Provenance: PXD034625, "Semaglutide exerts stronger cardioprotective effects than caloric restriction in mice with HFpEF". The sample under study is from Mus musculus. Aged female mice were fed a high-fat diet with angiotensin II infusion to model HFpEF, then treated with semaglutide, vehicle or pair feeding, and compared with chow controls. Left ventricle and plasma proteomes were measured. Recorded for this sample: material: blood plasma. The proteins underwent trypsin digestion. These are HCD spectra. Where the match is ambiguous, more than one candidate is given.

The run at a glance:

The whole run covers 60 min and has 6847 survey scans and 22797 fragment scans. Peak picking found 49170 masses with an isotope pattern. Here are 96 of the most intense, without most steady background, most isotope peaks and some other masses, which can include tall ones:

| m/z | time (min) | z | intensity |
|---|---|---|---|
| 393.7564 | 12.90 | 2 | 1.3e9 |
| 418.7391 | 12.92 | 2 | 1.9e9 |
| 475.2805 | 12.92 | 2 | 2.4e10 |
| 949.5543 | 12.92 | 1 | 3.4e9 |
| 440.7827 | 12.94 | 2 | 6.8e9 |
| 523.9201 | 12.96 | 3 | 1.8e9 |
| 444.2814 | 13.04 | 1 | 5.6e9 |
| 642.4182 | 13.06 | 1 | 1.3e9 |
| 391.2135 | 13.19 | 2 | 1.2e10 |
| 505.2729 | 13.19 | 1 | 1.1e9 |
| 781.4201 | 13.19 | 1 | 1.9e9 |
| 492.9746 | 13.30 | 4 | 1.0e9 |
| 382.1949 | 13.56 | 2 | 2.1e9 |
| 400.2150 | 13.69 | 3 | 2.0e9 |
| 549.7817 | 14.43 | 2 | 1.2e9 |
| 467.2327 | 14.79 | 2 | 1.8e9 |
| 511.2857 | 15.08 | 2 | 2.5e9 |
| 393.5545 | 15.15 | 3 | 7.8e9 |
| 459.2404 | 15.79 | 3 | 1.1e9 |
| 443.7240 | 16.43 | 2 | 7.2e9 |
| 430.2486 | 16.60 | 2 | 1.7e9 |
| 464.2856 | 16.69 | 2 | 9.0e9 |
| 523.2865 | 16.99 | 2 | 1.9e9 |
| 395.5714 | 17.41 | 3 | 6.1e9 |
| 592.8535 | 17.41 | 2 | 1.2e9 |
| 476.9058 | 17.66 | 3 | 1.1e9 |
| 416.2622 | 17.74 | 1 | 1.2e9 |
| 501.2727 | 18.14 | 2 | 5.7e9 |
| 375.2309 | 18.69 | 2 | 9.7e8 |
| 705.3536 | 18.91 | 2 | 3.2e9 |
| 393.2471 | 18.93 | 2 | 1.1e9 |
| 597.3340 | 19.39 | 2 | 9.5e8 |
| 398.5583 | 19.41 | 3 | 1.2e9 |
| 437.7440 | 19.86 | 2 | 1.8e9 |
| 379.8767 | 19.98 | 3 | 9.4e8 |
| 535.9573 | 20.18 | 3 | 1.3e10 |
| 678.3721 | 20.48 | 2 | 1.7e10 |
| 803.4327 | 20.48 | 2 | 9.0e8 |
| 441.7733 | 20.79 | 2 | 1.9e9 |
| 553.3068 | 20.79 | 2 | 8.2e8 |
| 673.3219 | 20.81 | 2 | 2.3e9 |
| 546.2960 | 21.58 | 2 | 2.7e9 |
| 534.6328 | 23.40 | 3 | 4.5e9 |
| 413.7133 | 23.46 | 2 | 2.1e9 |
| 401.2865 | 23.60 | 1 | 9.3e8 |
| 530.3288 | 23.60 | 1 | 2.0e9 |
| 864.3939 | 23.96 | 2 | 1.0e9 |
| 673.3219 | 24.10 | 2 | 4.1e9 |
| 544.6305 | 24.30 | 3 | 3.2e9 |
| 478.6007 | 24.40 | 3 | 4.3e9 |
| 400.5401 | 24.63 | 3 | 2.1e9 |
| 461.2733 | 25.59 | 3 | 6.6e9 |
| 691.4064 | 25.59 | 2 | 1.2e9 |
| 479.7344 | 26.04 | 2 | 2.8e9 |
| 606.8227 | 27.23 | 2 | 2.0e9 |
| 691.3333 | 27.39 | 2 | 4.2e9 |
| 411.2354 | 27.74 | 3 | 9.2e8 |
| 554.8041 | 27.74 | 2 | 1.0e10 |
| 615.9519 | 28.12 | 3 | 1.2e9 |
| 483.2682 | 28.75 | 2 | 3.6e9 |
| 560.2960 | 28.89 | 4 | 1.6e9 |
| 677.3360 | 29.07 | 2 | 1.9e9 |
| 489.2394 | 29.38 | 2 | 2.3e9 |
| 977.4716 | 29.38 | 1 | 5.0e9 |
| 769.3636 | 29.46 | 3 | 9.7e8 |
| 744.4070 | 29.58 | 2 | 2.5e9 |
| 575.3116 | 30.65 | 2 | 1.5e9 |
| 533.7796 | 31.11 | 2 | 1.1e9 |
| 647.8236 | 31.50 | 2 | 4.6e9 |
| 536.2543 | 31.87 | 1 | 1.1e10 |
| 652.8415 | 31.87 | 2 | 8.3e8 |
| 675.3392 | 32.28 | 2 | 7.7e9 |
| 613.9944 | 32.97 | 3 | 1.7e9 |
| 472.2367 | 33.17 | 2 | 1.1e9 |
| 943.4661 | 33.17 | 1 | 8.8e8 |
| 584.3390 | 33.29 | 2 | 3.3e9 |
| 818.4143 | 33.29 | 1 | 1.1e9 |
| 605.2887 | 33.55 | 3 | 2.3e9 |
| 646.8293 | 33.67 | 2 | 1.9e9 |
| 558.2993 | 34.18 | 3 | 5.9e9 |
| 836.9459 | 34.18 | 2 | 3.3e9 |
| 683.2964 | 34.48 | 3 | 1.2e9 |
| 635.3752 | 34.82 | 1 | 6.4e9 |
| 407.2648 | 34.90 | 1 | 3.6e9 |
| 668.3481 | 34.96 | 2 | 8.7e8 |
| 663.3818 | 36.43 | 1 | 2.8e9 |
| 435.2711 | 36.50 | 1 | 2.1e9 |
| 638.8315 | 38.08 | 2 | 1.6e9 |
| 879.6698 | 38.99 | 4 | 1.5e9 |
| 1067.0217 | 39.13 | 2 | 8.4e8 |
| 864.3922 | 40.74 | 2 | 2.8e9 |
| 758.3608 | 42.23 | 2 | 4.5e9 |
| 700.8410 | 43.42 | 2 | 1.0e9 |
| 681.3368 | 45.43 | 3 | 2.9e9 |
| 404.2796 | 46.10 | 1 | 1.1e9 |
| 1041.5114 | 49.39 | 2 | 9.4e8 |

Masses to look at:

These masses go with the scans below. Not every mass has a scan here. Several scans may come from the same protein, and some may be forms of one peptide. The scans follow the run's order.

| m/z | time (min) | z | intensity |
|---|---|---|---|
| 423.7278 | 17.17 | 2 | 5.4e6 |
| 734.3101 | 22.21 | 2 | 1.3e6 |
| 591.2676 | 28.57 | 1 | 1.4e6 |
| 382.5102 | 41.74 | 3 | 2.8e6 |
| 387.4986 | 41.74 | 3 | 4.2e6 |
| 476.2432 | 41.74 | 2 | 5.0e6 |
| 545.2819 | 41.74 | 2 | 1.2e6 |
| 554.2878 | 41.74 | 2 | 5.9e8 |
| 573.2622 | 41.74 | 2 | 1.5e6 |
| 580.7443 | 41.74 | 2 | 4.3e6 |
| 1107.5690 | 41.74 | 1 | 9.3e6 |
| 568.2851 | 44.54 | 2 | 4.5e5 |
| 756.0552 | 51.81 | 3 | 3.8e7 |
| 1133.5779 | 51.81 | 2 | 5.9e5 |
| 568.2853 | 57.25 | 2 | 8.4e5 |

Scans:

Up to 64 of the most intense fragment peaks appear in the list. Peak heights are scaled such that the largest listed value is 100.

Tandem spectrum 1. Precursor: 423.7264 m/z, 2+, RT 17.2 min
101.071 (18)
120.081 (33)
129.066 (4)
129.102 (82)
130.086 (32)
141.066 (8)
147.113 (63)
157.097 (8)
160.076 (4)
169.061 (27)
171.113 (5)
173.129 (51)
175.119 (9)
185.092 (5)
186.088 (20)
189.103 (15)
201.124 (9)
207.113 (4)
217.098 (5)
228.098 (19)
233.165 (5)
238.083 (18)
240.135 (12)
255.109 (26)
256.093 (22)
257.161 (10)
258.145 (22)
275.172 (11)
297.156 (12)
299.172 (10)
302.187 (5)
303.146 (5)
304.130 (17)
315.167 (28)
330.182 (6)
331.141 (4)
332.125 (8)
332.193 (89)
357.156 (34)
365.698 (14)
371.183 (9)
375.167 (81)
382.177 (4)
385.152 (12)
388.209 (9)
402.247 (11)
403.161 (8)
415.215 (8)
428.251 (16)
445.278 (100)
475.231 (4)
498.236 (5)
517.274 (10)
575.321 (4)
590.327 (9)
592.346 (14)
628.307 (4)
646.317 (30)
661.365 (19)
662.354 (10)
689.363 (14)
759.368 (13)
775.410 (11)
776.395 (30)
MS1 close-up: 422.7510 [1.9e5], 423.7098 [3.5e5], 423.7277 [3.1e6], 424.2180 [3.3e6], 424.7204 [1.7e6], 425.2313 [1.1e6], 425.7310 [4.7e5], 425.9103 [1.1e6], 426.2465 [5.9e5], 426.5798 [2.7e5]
Possible sequences:
#1 ANS(-18.01)FLGQK 0.90
Protein: Complement C4-B (C4b, P01029) (or a close relative)
Peak labels:
- imm. Q, 101.071
- imm. F, 120.081
- y1-H2O, 129.102
- y1-NH3, 130.086
- y1, 147.113
- b2-NH3, 169.061
- int LG, 171.113
- b2, 186.088
- int S(-18.01)F-CO, 189.103
- int S(-18.01)F, 217.098
- b3-NH3, 238.083
- b3, 255.109
- y2-H2O, 257.161
- y2-NH3, 258.145
- y2, 275.172
- int LGQ, 299.172
- y3-NH3, 315.167
- int S(-18.01)FL, 330.182
- int NS(-18.01)F, 331.141
- y3, 332.193
- b4-NH3, 385.152
- y7^2, 388.209
- precursor-NH3^2, 415.215
- y4-NH3, 428.251
- y4, 445.278
- b5-NH3, 498.236
- y5-NH3, 575.321
- y5, 592.346
- y6, 661.365
- y7, 775.410

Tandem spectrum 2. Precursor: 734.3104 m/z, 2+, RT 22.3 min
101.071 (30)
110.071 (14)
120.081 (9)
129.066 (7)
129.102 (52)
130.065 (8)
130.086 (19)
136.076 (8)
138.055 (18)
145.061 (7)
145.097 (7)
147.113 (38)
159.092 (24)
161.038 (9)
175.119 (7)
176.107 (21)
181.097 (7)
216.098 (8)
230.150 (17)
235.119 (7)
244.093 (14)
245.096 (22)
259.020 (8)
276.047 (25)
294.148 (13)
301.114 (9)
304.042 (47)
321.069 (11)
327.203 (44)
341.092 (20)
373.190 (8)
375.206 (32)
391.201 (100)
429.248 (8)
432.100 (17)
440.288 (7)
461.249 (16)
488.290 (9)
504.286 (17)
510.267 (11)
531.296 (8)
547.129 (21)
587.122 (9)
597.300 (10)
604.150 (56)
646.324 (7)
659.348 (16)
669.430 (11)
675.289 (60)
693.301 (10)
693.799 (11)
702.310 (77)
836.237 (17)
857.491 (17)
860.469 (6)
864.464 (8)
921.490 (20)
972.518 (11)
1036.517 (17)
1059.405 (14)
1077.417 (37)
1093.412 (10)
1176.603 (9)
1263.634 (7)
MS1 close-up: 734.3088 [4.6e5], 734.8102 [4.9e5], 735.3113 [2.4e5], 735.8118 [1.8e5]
Possible sequences:
#1 C(+57.02)C(+57.02)Q(-17.03)DGMTKLPM(+15.99)K 0.90
Protein: Complement C4-B (C4b, P01029) (or a close relative)
Peak labels:
- y1-H2O, 129.102
- y1-NH3, 130.086
- y1, 147.113
- y2-CH4SO, 230.150
- y2, 294.148
- b2, 321.069
- y3-CH4SO, 327.203
- y3-H2O, 373.190
- y3, 391.201
- y8-CH4SO^2, 429.248
- b3, 432.100
- y4-CH4SO, 440.288
- y8^2, 461.249
- y4, 504.286
- b4, 547.129
- b5-NH3, 587.122
- b5, 604.150
- y6-CH4SO, 669.430
- precursor-CH4SO^2, 702.310
- b7, 836.237
- y8-CH4SO, 857.491
- y7, 864.464
- y8, 921.490
- y9-CH4SO, 972.518
- y9, 1036.517
- b9-H2O, 1059.405
- b9, 1077.417

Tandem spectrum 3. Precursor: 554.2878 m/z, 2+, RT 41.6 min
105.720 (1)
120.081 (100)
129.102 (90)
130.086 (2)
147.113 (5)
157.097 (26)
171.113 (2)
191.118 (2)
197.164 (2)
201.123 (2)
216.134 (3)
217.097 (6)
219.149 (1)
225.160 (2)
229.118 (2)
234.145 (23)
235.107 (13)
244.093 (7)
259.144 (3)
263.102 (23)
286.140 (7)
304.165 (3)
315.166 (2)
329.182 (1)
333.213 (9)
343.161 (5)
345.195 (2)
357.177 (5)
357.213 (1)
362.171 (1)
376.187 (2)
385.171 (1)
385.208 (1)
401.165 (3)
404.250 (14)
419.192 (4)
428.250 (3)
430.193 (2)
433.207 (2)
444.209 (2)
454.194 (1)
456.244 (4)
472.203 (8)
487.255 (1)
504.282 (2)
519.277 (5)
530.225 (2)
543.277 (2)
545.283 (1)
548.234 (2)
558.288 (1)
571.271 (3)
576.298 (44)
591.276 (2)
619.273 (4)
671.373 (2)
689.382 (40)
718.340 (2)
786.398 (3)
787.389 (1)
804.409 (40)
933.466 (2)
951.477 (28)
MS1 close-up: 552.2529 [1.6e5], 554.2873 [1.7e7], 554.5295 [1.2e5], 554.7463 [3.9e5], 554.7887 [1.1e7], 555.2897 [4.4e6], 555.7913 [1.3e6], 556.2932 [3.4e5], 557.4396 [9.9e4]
Possible sequences:
#1 GVFDLGDAVSK 0.99
Protein: Complement C4-B (C4b, P01029)
Peak labels:
- imm. F, 120.081
- a2, 129.102
- y1-NH3, 130.086
- y1, 147.113
- b2, 157.097
- int LG, 171.113
- int DL-CO, 201.123
- y2-H2O, 216.134
- int DL, 229.118
- y2, 234.145
- int FD-CO, 235.107
- int GDA, 244.093
- int FD, 263.102
- int DLG, 286.140
- b3, 304.165
- y3, 333.213
- int GDAV, 343.161
- y7^2, 345.195
- int LGDA, 357.177
- int VFD, 362.171
- int FDL, 376.187
- int DLGD, 401.165
- y4, 404.250
- b4, 419.192
- int FDLG, 433.207
- y5, 519.277
- precursor-H2O^2, 545.283
- y6-H2O, 558.288
- y6, 576.298
- y7-H2O, 671.373
- y7, 689.382
- y8-H2O, 786.398
- y8-NH3, 787.389
- y8, 804.409
- y9-H2O, 933.466
- y9, 951.477

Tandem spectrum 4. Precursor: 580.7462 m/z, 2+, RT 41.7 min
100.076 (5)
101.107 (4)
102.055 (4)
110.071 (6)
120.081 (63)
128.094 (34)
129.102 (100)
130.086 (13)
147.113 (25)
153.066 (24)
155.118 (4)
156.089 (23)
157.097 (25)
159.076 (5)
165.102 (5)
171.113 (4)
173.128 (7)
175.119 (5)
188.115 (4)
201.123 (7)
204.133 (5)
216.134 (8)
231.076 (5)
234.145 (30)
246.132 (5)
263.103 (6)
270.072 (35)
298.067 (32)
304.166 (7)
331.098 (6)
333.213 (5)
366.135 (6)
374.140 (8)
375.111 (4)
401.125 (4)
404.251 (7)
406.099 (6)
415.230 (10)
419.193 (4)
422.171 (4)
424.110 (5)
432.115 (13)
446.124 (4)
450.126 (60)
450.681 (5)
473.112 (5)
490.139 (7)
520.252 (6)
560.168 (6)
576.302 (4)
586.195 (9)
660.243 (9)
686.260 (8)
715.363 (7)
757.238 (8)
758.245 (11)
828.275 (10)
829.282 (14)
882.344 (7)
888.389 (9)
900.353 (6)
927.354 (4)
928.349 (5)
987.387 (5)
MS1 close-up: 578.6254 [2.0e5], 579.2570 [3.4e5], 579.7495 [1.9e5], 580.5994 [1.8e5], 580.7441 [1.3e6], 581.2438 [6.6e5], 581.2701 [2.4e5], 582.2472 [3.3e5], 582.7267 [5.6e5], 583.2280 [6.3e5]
Relative to scan 3, this peptide measures about 52.92 Da heavier. The peaks in common include scan 3's b2, b3, y1, y2, y3, y4 and y6.
Possible sequences:
#1 GVFDLGDAVSK + an iron(III) ion in place of three protons (+52.911 Da) (site open) 0.90
Protein: Complement C4-B (C4b, P01029)
Peak labels:
- imm. K, 101.107
- imm. F, 120.081
- a2, 129.102
- y1-NH3, 130.086
- y1, 147.113
- b2, 157.097
- y2-H2O, 216.134
- y2, 234.145
- b3, 304.166
- y3, 333.213
- y4, 404.251
- y6, 576.302
- b7, 757.238
- b8, 828.275

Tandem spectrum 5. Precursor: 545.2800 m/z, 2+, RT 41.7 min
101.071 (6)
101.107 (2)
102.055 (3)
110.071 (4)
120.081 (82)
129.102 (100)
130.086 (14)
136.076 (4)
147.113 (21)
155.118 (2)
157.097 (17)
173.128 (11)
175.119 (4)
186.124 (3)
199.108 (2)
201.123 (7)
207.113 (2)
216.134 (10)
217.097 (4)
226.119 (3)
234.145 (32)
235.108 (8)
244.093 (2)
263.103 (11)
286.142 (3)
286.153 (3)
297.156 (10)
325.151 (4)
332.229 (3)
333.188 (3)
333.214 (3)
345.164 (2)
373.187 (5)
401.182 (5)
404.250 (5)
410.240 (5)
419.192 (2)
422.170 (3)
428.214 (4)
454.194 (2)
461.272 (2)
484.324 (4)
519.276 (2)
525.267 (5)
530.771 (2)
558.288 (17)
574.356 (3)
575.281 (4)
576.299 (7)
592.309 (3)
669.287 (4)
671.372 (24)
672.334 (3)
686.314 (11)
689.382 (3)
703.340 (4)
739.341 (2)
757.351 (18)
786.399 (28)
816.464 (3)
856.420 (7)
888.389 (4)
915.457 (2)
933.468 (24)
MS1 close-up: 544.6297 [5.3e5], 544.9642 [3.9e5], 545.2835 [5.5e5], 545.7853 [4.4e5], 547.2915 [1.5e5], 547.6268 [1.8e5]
Possible sequences:
#1 GVFDLGD(-18.01)AVSK 0.35
#2 GVFD(-18.01)LGDAVSK 0.35
These differ only in where the modification sits.
Protein: Complement C4-B (C4b, P01029), if the peptide is right
Peak labels (top candidate):
- imm. K, 101.107
- imm. F, 120.081
- a2, 129.102
- y1-NH3, 130.086
- y1, 147.113
- b2, 157.097
- y2-H2O, 216.134
- y2, 234.145
- int FD-CO, 235.108
- int FD, 263.103
- int DLG, 286.142
- b3-H2O, 286.153
- int GD(-18.01)AV, 325.151
- y3, 333.214
- b4-H2O, 401.182
- y4, 404.250
- b4, 419.192
- y6, 558.288
- y7, 671.372
- b7, 686.314
- b8-H2O, 739.341
- b8, 757.351
- y8, 786.399
- b9, 856.420
- y9-H2O, 915.457
- y9, 933.468

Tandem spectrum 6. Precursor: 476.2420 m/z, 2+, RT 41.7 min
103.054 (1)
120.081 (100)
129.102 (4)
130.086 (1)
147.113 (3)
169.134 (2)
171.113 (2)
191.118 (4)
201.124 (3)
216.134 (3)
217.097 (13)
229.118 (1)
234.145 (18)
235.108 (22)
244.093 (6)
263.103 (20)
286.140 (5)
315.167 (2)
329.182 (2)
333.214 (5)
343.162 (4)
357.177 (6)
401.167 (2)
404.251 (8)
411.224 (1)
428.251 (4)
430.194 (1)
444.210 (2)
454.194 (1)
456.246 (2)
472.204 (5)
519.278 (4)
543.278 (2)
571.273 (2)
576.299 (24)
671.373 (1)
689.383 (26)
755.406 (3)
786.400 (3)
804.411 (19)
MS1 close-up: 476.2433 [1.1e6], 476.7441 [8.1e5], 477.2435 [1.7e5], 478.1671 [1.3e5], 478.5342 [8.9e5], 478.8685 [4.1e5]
Relative to scan 3, this peptide measures about 156.09 Da lighter. The two peak together, so the shorter may have broken off the longer in the ion source. Recurring here: that scan's y1, y2, y3, y4, y5, y6, y7 and y8. Moved by the same mass: scan 3's b4 to 263.103 (b2 here).
Possible sequences:
#1 FDLGDAVSK 0.99
Protein: Complement C4-B (C4b, P01029)
Peak labels:
- imm. F, 120.081
- y1-H2O, 129.102
- y1-NH3, 130.086
- y1, 147.113
- int LG, 171.113
- int DL-CO, 201.124
- y2-H2O, 216.134
- int DL, 229.118
- y2, 234.145
- a2, 235.108
- int GDA, 244.093
- b2, 263.103
- int DLG, 286.140
- y3, 333.214
- int GDAV, 343.162
- int LGDA, 357.177
- int DLGD, 401.167
- y4, 404.251
- y5, 519.278
- y6, 576.299
- y7-H2O, 671.373
- y7, 689.383
- y8-H2O, 786.400
- y8, 804.411

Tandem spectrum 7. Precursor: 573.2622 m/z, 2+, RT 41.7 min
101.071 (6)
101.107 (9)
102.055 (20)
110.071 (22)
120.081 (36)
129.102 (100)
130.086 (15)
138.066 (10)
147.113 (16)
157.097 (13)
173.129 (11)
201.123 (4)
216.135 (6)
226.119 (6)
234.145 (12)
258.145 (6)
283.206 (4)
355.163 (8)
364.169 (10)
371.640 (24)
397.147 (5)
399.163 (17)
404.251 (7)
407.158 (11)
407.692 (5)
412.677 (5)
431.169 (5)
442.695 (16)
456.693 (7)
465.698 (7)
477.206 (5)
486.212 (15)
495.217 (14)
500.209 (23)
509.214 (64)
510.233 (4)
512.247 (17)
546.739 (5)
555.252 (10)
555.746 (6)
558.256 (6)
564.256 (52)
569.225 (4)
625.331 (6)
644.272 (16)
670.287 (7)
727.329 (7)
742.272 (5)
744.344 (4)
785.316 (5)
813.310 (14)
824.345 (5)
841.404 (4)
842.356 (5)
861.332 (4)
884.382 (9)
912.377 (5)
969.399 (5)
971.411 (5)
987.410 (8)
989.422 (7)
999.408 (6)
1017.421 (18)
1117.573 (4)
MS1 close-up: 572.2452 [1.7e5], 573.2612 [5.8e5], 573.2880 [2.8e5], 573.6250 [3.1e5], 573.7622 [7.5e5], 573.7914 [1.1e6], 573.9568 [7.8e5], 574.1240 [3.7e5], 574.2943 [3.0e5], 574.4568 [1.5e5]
Against scan 3, this peptide measures about 37.95 Da heavier. Shared peaks include that scan's b2, y1, y2 and y4. Moved by the same mass, divided by the ion's charge: scan 3's y7 to 727.329, y7^2 to 364.169, y8 to 842.356, y9 to 989.422.
Possible sequences:
#1 GVFDLGDAVSK with a calcium ion in place of two protons (+37.947 Da); the site is not settled 0.90
Protein: Complement C4-B (C4b, P01029)
Peak labels:
- imm. K, 101.107
- imm. F, 120.081
- a2, 129.102
- y1-NH3, 130.086
- y1, 147.113
- b2, 157.097
- y2-H2O, 216.135
- y2, 234.145
- int AVS, 258.145
- y7-H2O^2, 355.163
- y7^2, 364.169
- y4, 404.251
- y8-H2O^2, 412.677
- y9-H2O^2, 486.212
- y9^2, 495.217
- precursor-H2O^2, 564.256
- y7, 727.329
- b7, 742.272
- a8, 785.316
- b8, 813.310
- y8-H2O, 824.345
- y8, 842.356
- a9, 884.382
- b9, 912.377
- y9-H2O, 971.411
- y9, 989.422
- b10, 999.408

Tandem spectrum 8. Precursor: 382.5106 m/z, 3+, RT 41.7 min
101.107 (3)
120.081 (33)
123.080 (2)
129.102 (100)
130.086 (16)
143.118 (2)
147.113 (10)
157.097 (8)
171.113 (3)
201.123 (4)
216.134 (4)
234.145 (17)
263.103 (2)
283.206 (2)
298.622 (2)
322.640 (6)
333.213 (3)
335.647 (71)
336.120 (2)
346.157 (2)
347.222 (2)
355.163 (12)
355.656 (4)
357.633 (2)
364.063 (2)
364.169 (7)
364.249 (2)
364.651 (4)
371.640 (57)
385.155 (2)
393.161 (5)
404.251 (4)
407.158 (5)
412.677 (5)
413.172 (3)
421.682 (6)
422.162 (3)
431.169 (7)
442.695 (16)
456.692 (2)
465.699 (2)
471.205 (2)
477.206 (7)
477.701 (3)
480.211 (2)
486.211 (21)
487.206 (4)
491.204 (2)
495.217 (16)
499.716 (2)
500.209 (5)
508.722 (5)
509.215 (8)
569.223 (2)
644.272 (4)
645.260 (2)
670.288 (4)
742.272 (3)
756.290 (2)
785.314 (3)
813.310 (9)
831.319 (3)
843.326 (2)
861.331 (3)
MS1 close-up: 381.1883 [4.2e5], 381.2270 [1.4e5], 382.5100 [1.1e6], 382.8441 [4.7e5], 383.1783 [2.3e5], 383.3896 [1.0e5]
The same neutral mass as scan 7, at another charge and at about the same time. Shared peaks include that scan's b2, b7, b8, y1, y2, y4, y7^2 and y9^2.
Possible sequences:
#1 GVFDLGDAVSK with a calcium ion in place of two protons (+37.947 Da); the site is not settled 0.90
Protein: Complement C4-B (C4b, P01029)
Peak labels:
- imm. K, 101.107
- imm. F, 120.081
- a2, 129.102
- y1-NH3, 130.086
- int LG-CO, 143.118
- y1, 147.113
- b2, 157.097
- int LG, 171.113
- y2-H2O, 216.134
- y2, 234.145
- int FD, 263.103
- y6-H2O^2, 298.622
- y3, 333.213
- y7-H2O^2, 355.163
- y7-NH3^2, 355.656
- y7^2, 364.169
- y4, 404.251
- y8-H2O^2, 412.677
- y8-NH3^2, 413.172
- y8^2, 421.682
- y9-H2O^2, 486.211
- y9^2, 495.217
- b7, 742.272
- a8, 785.314
- b8, 813.310

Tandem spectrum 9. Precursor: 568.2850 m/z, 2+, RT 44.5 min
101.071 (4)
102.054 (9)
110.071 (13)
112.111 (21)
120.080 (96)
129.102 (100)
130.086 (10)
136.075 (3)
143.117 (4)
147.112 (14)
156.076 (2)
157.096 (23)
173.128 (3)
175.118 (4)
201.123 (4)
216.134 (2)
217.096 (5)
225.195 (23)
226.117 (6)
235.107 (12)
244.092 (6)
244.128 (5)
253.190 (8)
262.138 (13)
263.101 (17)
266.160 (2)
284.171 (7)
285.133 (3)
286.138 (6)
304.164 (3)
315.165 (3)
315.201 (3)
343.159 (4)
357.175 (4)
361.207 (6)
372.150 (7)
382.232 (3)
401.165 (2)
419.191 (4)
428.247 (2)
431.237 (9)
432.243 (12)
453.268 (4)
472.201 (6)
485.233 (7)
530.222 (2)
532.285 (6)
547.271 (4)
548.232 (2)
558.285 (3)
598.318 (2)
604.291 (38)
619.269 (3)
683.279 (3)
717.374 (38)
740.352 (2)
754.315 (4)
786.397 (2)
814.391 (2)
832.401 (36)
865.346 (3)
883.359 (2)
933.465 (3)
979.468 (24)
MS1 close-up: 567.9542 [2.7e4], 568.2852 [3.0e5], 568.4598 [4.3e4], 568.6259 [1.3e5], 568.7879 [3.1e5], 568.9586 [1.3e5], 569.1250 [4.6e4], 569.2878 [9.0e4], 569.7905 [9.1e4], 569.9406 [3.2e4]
Compared with scan 3, this peptide measures about 27.99 Da heavier. The peaks in common include that scan's b2, b3, b4 and y1. Shifted by that mass: scan 3's y2 to 262.138, y3 to 361.207, y4 to 432.243, y5 to 547.271, y6 to 604.291.
Possible sequences:
#1 GVFDLGDAVS(+27.99)K 0.90
Protein: Complement C4-B (C4b, P01029)
Peak labels:
- imm. F, 120.080
- a2, 129.102
- y1-NH3, 130.086
- y1, 147.112
- b2, 157.096
- int FD-CO, 235.107
- int GDA, 244.092
- y2-H2O, 244.128
- y2, 262.138
- int FD, 263.101
- int DLG, 286.138
- b3, 304.164
- int GDAV, 343.159
- int LGDA, 357.175
- y3, 361.207
- int DLGD, 401.165
- b4, 419.191
- y4, 432.243
- y5, 547.271
- y6, 604.291
- y7, 717.374
- y8-H2O, 814.391
- y8, 832.401
- y9, 979.468

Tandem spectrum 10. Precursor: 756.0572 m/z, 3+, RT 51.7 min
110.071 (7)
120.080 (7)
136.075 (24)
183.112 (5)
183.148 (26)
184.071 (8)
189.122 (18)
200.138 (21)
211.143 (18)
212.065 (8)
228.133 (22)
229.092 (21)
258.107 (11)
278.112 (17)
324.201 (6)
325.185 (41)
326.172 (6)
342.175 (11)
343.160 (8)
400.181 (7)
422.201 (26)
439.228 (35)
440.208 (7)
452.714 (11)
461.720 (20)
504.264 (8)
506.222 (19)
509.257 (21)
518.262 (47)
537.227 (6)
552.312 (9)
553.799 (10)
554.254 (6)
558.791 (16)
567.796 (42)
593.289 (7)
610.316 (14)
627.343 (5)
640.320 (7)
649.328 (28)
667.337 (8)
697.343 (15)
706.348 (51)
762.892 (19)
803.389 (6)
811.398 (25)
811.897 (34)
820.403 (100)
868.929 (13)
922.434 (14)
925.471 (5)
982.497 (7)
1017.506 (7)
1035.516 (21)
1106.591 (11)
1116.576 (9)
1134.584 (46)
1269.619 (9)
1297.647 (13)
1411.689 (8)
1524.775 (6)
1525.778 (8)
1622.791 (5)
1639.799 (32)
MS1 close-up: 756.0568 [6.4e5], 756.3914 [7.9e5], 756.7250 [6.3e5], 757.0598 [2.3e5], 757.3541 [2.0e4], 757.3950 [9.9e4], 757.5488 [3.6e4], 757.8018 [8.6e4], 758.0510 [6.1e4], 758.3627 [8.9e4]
Possible sequences:
#1 EGAIHREELVYNLDPLNNLG 0.50
#2 EGAIHREEIVYNLDPLNNLG 0.50
I/L variants: identical fragment masses.
Protein: Complement C4-B (C4b, P01029) (or a close relative)
Peak labels (top candidate):
- imm. H, 110.071
- imm. Y, 136.075
- int PL-CO, 183.148
- y2, 189.122
- int NL-CO, 200.138
- int PL, 211.143
- int NL, 228.133
- int NN, 229.092
- b3, 258.107
- int YN, 278.112
- int PLN, 325.185
- int LDP, 326.172
- int LNN, 342.175
- int NLD, 343.160
- y4-NH3, 400.181
- int PLNN, 439.228
- int NLDP, 440.208
- b8-H2O^2, 452.714
- b8^2, 461.720
- int YNLD, 506.222
- b9-H2O^2, 509.257
- b9^2, 518.262
- int PLNNL, 552.312
- b10-H2O^2, 558.791
- b10^2, 567.796
- y6-NH3, 610.316
- y6, 627.343
- b11-H2O^2, 640.320
- b11^2, 649.328
- b12-H2O^2, 697.343
- b12^2, 706.348
- b13^2, 762.892
- b14-H2O^2, 811.398
- b14-NH3^2, 811.897
- b14^2, 820.403
- b15^2, 868.929
- b8, 922.434
- b16^2, 925.471
- b17^2, 982.497
- b9-H2O, 1017.506
- b9, 1035.516
- a10, 1106.591
- b10-H2O, 1116.576
- b10, 1134.584
- b11, 1297.647
- b12, 1411.689
- b13, 1524.775
- b13 13C, 1525.778
- b14, 1639.799

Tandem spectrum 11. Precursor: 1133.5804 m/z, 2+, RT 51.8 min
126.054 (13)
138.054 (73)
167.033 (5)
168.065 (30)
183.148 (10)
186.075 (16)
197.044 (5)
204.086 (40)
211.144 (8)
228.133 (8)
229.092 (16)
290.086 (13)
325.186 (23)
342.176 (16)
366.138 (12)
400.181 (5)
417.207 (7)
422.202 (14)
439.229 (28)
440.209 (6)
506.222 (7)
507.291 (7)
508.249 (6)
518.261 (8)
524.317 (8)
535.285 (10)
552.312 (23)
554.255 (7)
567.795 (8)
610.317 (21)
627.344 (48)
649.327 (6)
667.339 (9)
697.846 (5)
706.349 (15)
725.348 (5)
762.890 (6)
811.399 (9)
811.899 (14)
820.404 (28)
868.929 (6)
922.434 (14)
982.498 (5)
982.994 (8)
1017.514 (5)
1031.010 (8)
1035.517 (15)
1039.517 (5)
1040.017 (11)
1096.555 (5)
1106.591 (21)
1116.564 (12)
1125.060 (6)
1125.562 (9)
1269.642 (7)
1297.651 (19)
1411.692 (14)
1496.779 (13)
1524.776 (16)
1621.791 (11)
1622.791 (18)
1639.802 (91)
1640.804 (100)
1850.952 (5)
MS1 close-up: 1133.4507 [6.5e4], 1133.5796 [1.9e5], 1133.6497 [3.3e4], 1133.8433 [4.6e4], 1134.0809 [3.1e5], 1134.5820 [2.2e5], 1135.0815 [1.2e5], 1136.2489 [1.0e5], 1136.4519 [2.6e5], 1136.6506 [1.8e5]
Possible sequences:
#1 EGAIHREELVYNLDPLNNLG 0.50
#2 EGAIHREEIVYNLDPLNNLG 0.50
I/L variants: identical fragment masses.
Protein: Complement C4-B (C4b, P01029) (or a close relative)
Peak labels (top candidate):
- int PL-CO, 183.148
- int PL, 211.144
- int NL, 228.133
- int NN, 229.092
- int PLN, 325.186
- int LNN, 342.176
- y4-NH3, 400.181
- y4, 417.207
- int PLNN, 439.229
- int NLDP, 440.209
- int YNLD, 506.222
- b5, 508.249
- int PLNNL, 552.312
- b10^2, 567.795
- y6-NH3, 610.317
- y6, 627.344
- b11^2, 649.327
- b12^2, 706.349
- y7-NH3, 725.348
- b13^2, 762.890
- b14-H2O^2, 811.399
- b14-NH3^2, 811.899
- b14^2, 820.404
- b15^2, 868.929
- b8, 922.434
- b17^2, 982.498
- b17^2 13C, 982.994
- b9-H2O, 1017.514
- b18-NH3^2, 1031.010
- b9, 1035.517
- b18^2, 1039.517
- b18^2 13C, 1040.017
- precursor-NH3^2, 1125.060
- precursor-NH3^2 13C, 1125.562
- b11, 1297.651
- b12, 1411.692
- a13, 1496.779
- b13, 1524.776
- b14-H2O, 1621.791
- b14-H2O 13C, 1622.791
- b14, 1639.802
- b14 13C, 1640.804

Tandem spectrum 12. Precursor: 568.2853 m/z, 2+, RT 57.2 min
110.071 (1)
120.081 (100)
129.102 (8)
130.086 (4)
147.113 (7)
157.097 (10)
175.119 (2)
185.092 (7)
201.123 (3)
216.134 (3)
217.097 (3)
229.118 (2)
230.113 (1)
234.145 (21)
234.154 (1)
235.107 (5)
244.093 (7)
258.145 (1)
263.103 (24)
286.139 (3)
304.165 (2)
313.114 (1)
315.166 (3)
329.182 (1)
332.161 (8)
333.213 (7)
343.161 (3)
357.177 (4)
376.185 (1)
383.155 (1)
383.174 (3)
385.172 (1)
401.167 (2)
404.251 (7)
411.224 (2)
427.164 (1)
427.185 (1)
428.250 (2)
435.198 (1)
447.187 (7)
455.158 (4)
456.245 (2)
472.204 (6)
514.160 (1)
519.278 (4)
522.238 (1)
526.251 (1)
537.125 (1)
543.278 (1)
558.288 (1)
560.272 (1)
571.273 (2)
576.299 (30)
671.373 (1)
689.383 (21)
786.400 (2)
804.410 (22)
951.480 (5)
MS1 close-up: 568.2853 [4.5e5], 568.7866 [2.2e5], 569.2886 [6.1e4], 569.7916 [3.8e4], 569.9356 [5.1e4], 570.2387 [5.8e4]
Relative to scan 3, the neutral mass is about 28.00 Da heavier. The peaks in common include scan 3's y2, y3, y4, y5, y6, y7, y8 and y9. Shifted by that mass: that scan's b2 to 185.092, b3 to 332.161, b4 to 447.187.
Possible sequences:
#1 (+27.99)-GVFDLGDAVSK 0.90
Protein: Complement C4-B (C4b, P01029)
Peak labels:
- imm. F, 120.081
- y1-H2O, 129.102
- y1-NH3, 130.086
- y1, 147.113
- a2, 157.097
- b2, 185.092
- int DL-CO, 201.123
- y2-H2O, 216.134
- int DL, 229.118
- y2, 234.145
- int FD-CO, 235.107
- int GDA, 244.093
- int AVS, 258.145
- int FD, 263.103
- int DLG, 286.139
- a3, 304.165
- b3, 332.161
- y3, 333.213
- int GDAV, 343.161
- int LGDA, 357.177
- int FDL, 376.185
- int DLGD, 401.167
- y4, 404.251
- b4, 447.187
- y5, 519.278
- y6-H2O, 558.288
- b5, 560.272
- y6, 576.299
- y7-H2O, 671.373
- y7, 689.383
- y8-H2O, 786.400
- y8, 804.410
- y9, 951.480

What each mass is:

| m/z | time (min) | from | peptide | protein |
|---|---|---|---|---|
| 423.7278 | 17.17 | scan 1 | ANS(-18.01)FLGQK | C4b (or a close relative) |
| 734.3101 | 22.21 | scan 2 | C(+57.02)C(+57.02)Q(-17.03)DGMTKLPM(+15.99)K | C4b (or a close relative) |
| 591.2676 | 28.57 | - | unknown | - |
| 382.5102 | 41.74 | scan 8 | GVFDLGDAVSK plus a calcium ion in place of two protons (+37.947 Da), site not determined | C4b |
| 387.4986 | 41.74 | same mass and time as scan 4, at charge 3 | GVFDLGDAVSK plus an iron(III) ion in place of three protons (+52.911 Da), site not determined | C4b |
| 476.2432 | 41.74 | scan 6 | FDLGDAVSK | C4b |
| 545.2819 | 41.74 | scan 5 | GVFDLGD(-18.01)AVSK (only a guess) | C4b, if the peptide is right |
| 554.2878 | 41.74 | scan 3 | GVFDLGDAVSK | C4b |
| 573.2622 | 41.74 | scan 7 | GVFDLGDAVSK plus a calcium ion in place of two protons (+37.947 Da), site not determined | C4b |
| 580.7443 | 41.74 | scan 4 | GVFDLGDAVSK with an iron(III) ion in place of three protons (+52.911 Da); the site is not settled | C4b |
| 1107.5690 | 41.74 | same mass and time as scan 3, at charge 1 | GVFDLGDAVSK | C4b |
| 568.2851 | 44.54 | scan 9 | GVFDLGDAVS(+27.99)K | C4b |
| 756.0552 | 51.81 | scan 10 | EGAIHREELVYNLDPLNNLG (I or L uncertain) | C4b (or a close relative) |
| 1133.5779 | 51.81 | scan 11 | EGAIHREELVYNLDPLNNLG (I or L uncertain) | C4b (or a close relative) |
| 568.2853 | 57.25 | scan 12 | (+27.99)-GVFDLGDAVSK | C4b |

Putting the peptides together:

- Scans 1, 2, 3, 4, 6, 7, 8, 9, 10, 11 and 12: 5 peptides of Complement C4-B (C4b, P01029). These scans cover residues 700-711, 915-925, 932-951 and 1171-1178 of its 1738 residues. 3 of the peptides could also come from a close relative. Scan 5 may belong here too.